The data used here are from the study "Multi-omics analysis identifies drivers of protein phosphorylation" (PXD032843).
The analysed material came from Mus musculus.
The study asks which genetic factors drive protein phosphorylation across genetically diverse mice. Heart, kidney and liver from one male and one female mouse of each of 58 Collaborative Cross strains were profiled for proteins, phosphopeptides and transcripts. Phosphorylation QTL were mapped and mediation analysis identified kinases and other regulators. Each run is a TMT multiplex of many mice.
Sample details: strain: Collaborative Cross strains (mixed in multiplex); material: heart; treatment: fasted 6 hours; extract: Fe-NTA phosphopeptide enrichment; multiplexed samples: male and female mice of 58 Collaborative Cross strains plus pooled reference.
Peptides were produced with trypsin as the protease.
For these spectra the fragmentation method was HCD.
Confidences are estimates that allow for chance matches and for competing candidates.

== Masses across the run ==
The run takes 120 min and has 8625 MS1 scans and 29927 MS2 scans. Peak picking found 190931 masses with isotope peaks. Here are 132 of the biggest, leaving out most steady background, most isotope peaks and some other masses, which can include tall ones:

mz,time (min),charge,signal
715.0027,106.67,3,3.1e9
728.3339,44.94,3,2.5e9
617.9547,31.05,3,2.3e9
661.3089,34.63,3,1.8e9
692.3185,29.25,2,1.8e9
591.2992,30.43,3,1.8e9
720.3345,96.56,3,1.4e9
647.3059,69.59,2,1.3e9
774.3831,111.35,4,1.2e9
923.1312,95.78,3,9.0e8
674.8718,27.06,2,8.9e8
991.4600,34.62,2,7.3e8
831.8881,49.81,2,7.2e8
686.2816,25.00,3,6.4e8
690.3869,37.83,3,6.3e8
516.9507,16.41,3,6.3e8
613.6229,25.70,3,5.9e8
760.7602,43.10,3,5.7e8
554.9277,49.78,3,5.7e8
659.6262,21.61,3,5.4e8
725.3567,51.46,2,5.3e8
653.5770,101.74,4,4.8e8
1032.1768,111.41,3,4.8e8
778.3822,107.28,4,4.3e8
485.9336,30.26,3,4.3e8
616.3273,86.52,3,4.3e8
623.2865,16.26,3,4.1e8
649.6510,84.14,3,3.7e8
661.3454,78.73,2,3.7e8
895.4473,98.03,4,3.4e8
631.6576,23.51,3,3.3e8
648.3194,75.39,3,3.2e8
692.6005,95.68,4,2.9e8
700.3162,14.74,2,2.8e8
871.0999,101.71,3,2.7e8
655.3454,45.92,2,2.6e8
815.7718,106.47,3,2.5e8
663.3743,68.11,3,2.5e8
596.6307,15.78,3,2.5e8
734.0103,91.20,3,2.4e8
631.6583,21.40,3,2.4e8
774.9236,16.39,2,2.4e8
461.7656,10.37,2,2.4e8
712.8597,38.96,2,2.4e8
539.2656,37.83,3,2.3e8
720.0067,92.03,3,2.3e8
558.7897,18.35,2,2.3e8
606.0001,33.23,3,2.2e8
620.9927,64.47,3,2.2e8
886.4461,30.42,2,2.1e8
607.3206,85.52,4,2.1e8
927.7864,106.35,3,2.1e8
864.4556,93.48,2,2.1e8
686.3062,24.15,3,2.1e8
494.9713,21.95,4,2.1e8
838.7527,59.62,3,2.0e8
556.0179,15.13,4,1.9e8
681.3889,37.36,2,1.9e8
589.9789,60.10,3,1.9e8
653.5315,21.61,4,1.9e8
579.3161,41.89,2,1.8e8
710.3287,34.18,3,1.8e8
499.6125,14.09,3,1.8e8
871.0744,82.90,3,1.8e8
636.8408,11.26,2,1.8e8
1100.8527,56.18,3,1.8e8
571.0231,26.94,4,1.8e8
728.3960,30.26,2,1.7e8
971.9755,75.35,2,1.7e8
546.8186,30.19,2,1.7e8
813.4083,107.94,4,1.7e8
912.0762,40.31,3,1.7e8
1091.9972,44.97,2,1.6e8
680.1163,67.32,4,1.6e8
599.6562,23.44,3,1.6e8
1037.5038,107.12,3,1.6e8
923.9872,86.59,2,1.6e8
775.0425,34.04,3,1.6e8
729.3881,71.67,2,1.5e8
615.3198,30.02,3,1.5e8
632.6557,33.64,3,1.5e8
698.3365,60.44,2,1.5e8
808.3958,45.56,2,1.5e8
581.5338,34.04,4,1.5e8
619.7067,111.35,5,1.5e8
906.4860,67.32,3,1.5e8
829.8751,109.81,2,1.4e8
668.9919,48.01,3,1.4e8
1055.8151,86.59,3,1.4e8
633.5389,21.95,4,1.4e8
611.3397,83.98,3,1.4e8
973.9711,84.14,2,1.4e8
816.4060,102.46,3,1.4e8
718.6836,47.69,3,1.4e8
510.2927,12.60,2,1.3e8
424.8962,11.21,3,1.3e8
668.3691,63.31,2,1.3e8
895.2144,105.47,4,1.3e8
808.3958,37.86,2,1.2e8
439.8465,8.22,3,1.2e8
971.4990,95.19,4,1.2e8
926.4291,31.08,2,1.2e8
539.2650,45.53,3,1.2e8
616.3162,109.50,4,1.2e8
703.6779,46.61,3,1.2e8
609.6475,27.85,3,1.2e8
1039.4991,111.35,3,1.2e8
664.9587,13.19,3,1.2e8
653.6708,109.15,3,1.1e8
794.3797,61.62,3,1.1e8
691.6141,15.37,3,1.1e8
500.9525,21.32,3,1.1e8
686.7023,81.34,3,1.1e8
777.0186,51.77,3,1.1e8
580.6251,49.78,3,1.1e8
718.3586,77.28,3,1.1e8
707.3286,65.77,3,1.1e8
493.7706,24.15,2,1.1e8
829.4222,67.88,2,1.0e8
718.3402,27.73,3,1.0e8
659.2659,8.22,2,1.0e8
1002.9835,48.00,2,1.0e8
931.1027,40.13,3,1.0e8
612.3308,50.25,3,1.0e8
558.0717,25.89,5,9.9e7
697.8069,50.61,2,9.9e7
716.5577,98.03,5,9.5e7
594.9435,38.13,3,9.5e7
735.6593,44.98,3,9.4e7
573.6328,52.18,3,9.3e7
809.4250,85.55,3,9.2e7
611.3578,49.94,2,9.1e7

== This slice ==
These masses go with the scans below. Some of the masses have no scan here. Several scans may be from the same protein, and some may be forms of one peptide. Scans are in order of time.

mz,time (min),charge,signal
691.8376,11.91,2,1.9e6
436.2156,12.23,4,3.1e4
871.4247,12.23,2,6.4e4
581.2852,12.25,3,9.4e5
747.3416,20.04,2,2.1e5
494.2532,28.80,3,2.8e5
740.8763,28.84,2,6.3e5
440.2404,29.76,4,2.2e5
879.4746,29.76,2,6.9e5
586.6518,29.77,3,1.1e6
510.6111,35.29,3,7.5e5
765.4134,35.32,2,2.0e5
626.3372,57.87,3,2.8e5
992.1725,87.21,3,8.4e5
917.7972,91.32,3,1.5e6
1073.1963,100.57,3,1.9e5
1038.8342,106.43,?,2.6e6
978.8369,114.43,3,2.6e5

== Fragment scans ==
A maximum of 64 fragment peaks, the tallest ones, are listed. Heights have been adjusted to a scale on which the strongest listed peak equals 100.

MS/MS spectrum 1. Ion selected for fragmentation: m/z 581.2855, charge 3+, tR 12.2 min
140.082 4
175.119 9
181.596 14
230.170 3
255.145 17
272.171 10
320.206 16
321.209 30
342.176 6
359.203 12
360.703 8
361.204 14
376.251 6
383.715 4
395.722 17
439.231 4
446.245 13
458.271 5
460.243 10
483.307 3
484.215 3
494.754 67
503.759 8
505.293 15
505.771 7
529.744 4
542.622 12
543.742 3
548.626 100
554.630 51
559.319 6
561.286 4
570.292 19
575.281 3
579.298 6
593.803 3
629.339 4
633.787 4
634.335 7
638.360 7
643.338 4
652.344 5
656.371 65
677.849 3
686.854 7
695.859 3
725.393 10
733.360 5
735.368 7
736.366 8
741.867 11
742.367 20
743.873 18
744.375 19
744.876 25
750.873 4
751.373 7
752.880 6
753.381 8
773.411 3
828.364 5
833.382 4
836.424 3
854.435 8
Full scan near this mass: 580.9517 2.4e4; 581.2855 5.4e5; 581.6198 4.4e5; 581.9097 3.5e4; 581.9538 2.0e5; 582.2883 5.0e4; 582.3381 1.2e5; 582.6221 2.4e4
Best match: [+304.2071]-AEERES[+79.9663]PTVSPR
Certainty: very strong
Fragment assignments:
y1: 175.119
y2-NH3: 255.145
y2: 272.171
y3-NH3: 342.176
y3: 359.203
b1: 376.251
b4^2: 395.722
y4: 458.271
b5^2: 460.243
b6-H3PO4^2: 494.754
b2: 505.293
y9-H3PO4^2: 505.771
b6^2: 543.742
p-H3PO4^3: 548.626
y5: 559.319
y10-H3PO4^2: 570.292
p-H2O^3: 575.281
b8-H3PO4^2: 593.803
b8-H2O^2: 633.787
b3: 634.335
y6-H2O: 638.360
b9-H3PO4^2: 643.338
y6: 656.371
b10-H3PO4^2: 686.854
y7-H3PO4: 725.393
b4-NH3: 773.411
y8-H3PO4: 854.435

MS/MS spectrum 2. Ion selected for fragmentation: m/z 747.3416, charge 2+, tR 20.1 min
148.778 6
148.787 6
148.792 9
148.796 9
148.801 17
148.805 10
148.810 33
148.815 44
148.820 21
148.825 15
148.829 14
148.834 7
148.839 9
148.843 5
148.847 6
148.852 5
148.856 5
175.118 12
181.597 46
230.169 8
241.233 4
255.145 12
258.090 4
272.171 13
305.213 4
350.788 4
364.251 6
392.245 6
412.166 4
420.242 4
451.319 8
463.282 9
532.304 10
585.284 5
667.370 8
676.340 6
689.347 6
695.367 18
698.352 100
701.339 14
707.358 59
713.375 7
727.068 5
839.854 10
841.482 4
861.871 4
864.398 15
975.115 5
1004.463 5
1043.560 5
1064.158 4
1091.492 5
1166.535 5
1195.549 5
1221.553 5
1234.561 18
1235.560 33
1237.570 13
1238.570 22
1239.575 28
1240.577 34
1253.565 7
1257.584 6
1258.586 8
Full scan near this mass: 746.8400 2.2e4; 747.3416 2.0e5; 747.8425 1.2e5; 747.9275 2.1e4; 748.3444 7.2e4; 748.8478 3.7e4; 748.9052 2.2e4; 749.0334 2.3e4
Best match: [+304.2071]-SAS[+79.9663]YPC[+57.0215]ATPR
Certainty: very strong
Fragment assignments:
y1: 175.118
y2-NH3: 255.145
y2: 272.171
whole tag: 305.213
a1: 364.251
b1: 392.245
b2: 463.282
b3-H3PO4: 532.304
b4-H3PO4: 695.367
p-H3PO4^2: 698.352
y6: 701.339
y7: 864.398
y9-H3PO4: 1004.463

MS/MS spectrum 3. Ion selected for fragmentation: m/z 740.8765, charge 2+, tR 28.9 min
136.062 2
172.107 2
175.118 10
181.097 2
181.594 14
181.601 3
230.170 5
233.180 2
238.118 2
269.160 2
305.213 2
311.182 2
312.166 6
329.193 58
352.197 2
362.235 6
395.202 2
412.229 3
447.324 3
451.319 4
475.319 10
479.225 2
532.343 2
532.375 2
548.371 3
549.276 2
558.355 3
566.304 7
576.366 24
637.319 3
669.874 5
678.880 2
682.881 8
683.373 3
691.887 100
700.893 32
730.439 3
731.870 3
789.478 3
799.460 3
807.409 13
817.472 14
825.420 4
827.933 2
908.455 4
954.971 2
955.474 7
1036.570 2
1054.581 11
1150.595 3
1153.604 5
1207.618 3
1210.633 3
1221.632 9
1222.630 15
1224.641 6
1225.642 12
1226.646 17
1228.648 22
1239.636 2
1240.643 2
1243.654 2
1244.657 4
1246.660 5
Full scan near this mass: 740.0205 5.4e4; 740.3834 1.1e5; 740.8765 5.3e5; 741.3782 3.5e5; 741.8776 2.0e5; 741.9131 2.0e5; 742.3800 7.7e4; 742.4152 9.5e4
Best match: [+304.2071]-GLTPGSPGT[+79.9663]PGR
Certainty: very strong
Fragment assignments:
y1: 175.118
whole tag: 305.213
y3-H2O: 311.182
y3-NH3: 312.166
y3: 329.193
b1: 362.235
y4-H3PO4: 412.229
a2: 447.324
b2: 475.319
a3: 548.371
b3-H2O: 558.355
y6-H3PO4: 566.304
b3: 576.366
p-H3PO4^2: 691.887
b5: 730.439
p-H2O^2: 731.870
a6: 789.478
b6-H2O: 799.460
y9-H3PO4: 807.409
b6: 817.472
y10-H3PO4: 908.455
b9-H3PO4: 1054.581

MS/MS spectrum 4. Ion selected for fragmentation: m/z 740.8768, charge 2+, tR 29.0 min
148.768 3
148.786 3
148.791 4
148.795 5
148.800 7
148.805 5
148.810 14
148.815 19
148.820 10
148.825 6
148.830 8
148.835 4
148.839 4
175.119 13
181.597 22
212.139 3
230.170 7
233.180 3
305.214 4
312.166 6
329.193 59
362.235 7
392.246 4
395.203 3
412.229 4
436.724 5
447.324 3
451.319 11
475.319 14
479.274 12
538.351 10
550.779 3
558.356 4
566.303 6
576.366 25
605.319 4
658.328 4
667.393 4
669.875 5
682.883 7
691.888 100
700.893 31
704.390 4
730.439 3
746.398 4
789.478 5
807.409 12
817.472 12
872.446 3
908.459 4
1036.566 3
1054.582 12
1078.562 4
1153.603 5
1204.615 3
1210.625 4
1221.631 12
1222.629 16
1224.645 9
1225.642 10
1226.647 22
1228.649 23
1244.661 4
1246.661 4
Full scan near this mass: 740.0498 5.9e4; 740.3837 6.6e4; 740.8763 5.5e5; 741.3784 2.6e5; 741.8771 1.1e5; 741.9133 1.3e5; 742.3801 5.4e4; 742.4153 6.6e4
Same precursor as scan 3 and at about the same time. Shared peaks include scan 3's b1, b2, b3, b5, b6, y1 and y3.
Best match: [+304.2071]-GLTPGSPGT[+79.9663]PGR
Certainty: very strong
Fragment assignments:
y1: 175.119
whole tag: 305.214
y3-NH3: 312.166
y3: 329.193
b1: 362.235
y4-H3PO4: 412.229
a2: 447.324
b2: 475.319
b3-H2O: 558.356
y6-H3PO4: 566.303
b3: 576.366
p-H3PO4^2: 691.888
b5: 730.439
a6: 789.478
y9-H3PO4: 807.409
b6: 817.472
y10-H3PO4: 908.459
b9-H3PO4: 1054.582

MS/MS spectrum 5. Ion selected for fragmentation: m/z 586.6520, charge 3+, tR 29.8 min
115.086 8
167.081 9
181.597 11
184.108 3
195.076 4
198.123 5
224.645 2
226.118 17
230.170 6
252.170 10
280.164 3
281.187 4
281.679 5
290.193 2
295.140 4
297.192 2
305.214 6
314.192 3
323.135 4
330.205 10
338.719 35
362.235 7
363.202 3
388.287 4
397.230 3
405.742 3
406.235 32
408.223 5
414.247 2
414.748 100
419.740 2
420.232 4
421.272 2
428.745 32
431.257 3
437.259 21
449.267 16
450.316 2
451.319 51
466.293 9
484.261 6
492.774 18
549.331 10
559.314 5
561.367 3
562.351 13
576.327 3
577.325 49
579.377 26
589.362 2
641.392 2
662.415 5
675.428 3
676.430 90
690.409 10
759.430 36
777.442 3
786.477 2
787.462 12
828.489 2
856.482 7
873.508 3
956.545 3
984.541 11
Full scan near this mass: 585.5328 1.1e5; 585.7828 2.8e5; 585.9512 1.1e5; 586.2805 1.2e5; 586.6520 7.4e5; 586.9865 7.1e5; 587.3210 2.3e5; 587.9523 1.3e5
Best match: [+304.2071]-GSQLS[+79.9663]PQPQK[+304.2071]
Certainty: very strong
Fragment assignments:
internal-PQ-CO: 198.123
internal-PQ: 226.118
y2-NH3^2: 281.679
y2^2: 290.193
whole tag: 305.214
y3-NH3^2: 330.205
y3^2: 338.719
b1: 362.235
a2: 421.272
b2-H2O: 431.257
b2: 449.267
y1: 451.319
a3: 549.331
b3-H2O: 559.314
y2-H2O: 561.367
y2-NH3: 562.351
b3: 577.325
y2: 579.377
a4: 662.415
y3: 676.430
b4: 690.409
b5-H3PO4: 759.430
y4-H2O: 786.477
y4-NH3: 787.462
b6-H3PO4: 856.482
b7-H3PO4: 984.541

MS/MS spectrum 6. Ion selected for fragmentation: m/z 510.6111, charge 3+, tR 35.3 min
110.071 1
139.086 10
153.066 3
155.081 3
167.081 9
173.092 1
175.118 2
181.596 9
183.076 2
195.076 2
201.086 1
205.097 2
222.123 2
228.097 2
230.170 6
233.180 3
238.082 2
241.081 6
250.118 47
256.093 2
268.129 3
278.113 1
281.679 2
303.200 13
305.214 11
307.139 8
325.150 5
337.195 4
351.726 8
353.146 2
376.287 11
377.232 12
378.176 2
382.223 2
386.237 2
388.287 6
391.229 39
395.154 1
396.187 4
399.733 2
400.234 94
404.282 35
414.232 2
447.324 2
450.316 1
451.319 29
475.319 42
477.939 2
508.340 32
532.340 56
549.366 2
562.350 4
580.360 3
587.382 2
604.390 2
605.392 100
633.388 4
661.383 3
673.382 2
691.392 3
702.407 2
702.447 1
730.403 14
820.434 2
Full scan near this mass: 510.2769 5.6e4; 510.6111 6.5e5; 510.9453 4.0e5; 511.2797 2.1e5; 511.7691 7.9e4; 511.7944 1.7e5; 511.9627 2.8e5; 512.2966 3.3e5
Best match: [+304.2071]-VAGES[+79.9663]PPGK[+304.2071]
Certainty: very strong
Fragment assignments:
internal-PG: 155.081
y3^2: 303.200
whole tag: 305.214
y4^2: 351.726
a1: 376.287
y5-H3PO4^2: 386.237
b1: 404.282
a2: 447.324
y1: 451.319
b2: 475.319
y2: 508.340
b3: 532.340
y3-H2O: 587.382
y3: 605.392
a4: 633.388
b4: 661.383
y4: 702.447
b5-H3PO4: 730.403

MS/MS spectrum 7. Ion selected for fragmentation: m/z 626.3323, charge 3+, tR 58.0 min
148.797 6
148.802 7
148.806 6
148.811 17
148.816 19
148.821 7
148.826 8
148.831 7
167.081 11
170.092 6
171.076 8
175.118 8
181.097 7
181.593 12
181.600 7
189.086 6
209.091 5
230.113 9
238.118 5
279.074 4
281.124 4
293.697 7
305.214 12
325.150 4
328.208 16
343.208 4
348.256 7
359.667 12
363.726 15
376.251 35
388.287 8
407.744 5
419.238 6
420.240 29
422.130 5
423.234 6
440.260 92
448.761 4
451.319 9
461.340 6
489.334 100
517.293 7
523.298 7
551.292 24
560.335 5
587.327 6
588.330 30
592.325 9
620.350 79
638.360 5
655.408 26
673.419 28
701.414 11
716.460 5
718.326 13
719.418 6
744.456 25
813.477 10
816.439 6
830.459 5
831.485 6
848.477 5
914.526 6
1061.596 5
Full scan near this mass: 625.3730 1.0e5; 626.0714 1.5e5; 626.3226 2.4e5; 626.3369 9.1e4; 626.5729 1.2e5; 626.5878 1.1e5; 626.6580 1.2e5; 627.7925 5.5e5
Best match: [+304.2071]-ALPSASTQVPT[+79.9663]PPAR
Certainty: very strong
Fragment assignments:
internal-ST-H2O: 171.076
y1: 175.118
internal-ST: 189.086
internal-TQ: 230.113
internal-PT[+79.9663]: 279.074
whole tag: 305.214
y3: 343.208
a1: 348.256
y6^2: 359.667
b1: 376.251
y4-NH3: 423.234
y4: 440.260
a2: 461.340
b2: 489.334
y5-H3PO4: 523.298
y6-H3PO4: 620.350
b4-H2O: 655.408
b4: 673.419
a5: 716.460
y6: 718.326
y7-H3PO4: 719.418
b5: 744.456
b6-H2O: 813.477
b6: 831.485
b7-H2O: 914.526

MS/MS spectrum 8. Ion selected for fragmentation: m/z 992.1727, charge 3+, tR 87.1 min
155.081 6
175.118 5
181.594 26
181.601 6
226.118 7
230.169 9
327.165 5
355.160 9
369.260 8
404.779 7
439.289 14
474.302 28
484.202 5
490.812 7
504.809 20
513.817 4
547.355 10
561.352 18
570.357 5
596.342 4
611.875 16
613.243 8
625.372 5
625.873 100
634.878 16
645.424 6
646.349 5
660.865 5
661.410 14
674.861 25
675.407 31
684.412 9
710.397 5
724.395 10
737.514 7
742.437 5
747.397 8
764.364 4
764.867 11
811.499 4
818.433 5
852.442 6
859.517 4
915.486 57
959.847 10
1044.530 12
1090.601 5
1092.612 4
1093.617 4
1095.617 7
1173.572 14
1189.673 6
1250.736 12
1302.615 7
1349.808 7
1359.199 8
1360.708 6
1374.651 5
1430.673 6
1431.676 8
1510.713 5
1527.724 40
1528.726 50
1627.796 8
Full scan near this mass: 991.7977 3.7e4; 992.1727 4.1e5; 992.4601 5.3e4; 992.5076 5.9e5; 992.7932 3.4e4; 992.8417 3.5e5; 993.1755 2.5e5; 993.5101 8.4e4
Best match: [+304.2071]-K[+304.2071]AS[+79.9663]MLEVPGAEEEPATGDLVSR
Certainty: very strong
Fragment assignments:
internal-PG: 155.081
y1: 175.118
internal-PGA: 226.118
internal-PATG: 327.165
internal-PGAE: 355.160
b1^2: 369.260
b2^2: 404.779
b3-H3PO4^2: 439.289
y4: 474.302
internal-PGAEE: 484.202
b4-H3PO4^2: 504.809
b5-H3PO4^2: 561.352
internal-PGAEEE: 613.243
b6-H3PO4^2: 625.873
y6: 646.349
b6^2: 674.861
b7-H3PO4^2: 675.407
b7^2: 724.395
b1: 737.514
y7: 747.397
y15^2: 764.364
y8: 818.433
y9: 915.486
y10: 1044.530
y11: 1173.572
b6-H3PO4: 1250.736
y12: 1302.615
b7-H3PO4: 1349.808
y14: 1430.673
y14+i: 1431.676
y15: 1527.724
y15+i: 1528.726

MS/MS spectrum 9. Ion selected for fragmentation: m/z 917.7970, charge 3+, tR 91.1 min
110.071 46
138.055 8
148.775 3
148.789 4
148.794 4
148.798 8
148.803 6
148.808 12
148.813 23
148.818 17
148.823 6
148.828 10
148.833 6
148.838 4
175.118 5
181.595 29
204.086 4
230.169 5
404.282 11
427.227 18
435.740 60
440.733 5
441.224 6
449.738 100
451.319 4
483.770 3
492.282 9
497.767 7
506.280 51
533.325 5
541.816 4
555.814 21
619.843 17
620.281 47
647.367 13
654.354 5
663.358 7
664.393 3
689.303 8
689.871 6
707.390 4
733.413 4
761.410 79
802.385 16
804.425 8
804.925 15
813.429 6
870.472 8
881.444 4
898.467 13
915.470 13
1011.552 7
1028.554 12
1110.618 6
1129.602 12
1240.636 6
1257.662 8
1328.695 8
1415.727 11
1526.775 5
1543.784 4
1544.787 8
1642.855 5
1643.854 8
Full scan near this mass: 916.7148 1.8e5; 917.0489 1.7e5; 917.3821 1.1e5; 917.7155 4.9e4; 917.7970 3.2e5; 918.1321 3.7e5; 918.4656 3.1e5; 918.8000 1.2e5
Best match: [+304.2071]-VENNHLVQSAQTLLLS[+79.9663]PC[+57.0215]TSR
Certainty: very strong
Fragment assignments:
immonium H: 110.071
y1: 175.118
b1: 404.282
b5-H2O^2: 440.733
b5-NH3^2: 441.224
b5^2: 449.738
b6-NH3^2: 497.767
b6^2: 506.280
b2: 533.325
b7^2: 555.814
b8^2: 619.843
y5: 620.281
b3: 647.367
b9-H2O^2: 654.354
b9^2: 663.358
y6-H3PO4: 689.303
b10-H2O^2: 689.871
a4: 733.413
b4: 761.410
y7-H3PO4: 802.385
b12-H2O^2: 804.425
b12-NH3^2: 804.925
b12^2: 813.429
a5: 870.472
b5-NH3: 881.444
b5: 898.467
y8-H3PO4: 915.470
b6: 1011.552
y9-H3PO4: 1028.554
b7: 1110.618
y10-H3PO4: 1129.602
y11-H3PO4: 1257.662
y12-H3PO4: 1328.695
y13-H3PO4: 1415.727
y14-H3PO4: 1543.784
y15-H3PO4: 1642.855
y15-H3PO4+i: 1643.854

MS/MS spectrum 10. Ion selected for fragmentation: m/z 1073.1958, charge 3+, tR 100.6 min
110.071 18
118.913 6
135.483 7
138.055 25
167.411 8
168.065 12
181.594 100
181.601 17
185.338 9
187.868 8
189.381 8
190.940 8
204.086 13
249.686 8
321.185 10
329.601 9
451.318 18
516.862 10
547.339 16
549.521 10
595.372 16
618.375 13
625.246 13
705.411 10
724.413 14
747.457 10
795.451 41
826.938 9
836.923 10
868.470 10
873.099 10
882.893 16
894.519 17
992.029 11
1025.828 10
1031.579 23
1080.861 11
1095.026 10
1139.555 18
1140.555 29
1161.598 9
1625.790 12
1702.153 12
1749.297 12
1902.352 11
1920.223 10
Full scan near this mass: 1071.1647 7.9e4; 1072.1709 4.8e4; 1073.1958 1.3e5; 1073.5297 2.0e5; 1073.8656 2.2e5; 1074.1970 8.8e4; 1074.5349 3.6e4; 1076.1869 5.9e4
Best match: [+304.2071]-LEASYSDS[+79.9663]PPGEEDLLVHVAEGSK[+304.2071]
Certainty: moderate
Alternative assignments: [+304.2071]-LEASYS[+79.9663]DSPPGEEDLLVHVAEGSK[+304.2071] - very weak
Positional isomers that this scan does not fully resolve.
Fragment assignments under the best match:
immonium H: 110.071
y1: 451.318
b2: 547.339
y3: 595.372
b3: 618.375
internal-PPGEED: 625.246
b4: 705.411
y4: 724.413
y5: 795.451
b5: 868.470
y6: 894.519
y7: 1031.579
b8-H3PO4: 1139.555

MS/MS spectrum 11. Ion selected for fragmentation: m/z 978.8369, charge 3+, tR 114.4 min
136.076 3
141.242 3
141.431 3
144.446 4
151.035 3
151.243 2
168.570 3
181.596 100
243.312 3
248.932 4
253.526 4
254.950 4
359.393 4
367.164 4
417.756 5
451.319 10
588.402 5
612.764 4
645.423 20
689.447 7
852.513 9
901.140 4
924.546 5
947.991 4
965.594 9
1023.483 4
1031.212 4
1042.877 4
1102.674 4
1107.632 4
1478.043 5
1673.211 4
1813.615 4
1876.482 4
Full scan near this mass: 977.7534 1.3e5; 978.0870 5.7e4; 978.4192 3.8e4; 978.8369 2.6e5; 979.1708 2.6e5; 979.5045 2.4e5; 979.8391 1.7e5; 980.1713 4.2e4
Best match: [+304.2071]-GLLTYIC[+57.0215]EVMELGPQNS[+79.9663]PPK[+304.2071]
Certainty: strong
Fragment assignments:
immonium Y: 136.076
y1: 451.319
b3: 588.402
y3: 645.423
b4: 689.447
b5: 852.513
b6: 965.594

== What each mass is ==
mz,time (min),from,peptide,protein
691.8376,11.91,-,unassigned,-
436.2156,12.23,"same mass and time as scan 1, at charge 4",[+304.2071]-AEERES[+79.9663]PTVSPR,Alpk3
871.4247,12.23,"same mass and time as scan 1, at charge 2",[+304.2071]-AEERES[+79.9663]PTVSPR,Alpk3
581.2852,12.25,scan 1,[+304.2071]-AEERES[+79.9663]PTVSPR,Alpk3
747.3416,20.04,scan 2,[+304.2071]-SAS[+79.9663]YPC[+57.0215]ATPR,Atg9a
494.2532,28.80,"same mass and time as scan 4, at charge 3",[+304.2071]-GLTPGSPGT[+79.9663]PGR,Alpk3
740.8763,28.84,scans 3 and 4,[+304.2071]-GLTPGSPGT[+79.9663]PGR,Alpk3
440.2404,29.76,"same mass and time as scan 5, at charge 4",[+304.2071]-GSQLS[+79.9663]PQPQK[+304.2071],Alpk3
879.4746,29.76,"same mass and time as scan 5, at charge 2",[+304.2071]-GSQLS[+79.9663]PQPQK[+304.2071],Alpk3
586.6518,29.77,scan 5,[+304.2071]-GSQLS[+79.9663]PQPQK[+304.2071],Alpk3
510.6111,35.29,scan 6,[+304.2071]-VAGES[+79.9663]PPGK[+304.2071],Alpk3
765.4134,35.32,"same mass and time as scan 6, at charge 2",[+304.2071]-VAGES[+79.9663]PPGK[+304.2071],Alpk3
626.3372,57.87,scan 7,[+304.2071]-ALPSASTQVPT[+79.9663]PPAR,Alpk3
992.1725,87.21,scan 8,[+304.2071]-K[+304.2071]AS[+79.9663]MLEVPGAEEEPATGDLVSR,Alpk3
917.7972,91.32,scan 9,[+304.2071]-VENNHLVQSAQTLLLS[+79.9663]PC[+57.0215]TSR,Alpk3
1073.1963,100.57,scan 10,[+304.2071]-LEASYSDS[+79.9663]PPGEEDLLVHVAEGSK[+304.2071] (site uncertain),Atg9a
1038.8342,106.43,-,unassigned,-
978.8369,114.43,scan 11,[+304.2071]-GLLTYIC[+57.0215]EVMELGPQNS[+79.9663]PPK[+304.2071],Alpk3

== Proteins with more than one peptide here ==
- Scans 1, 3, 4, 5, 6, 7, 8, 9 and 11: 8 peptides of Alpha-protein kinase 3 (Alpk3, Q924C5). These scans cover residues 292-311, 464-472, 535-549, 1017-1037, 1160-1171, 1176-1187, 1197-1218 and 1624-1633 of its 1680 residues.
- Scans 2 and 10: 2 peptides of Autophagy-related protein 9A (Atg9a, Q68FE2). These scans cover residues 11-34 and 759-768 of its 839 residues.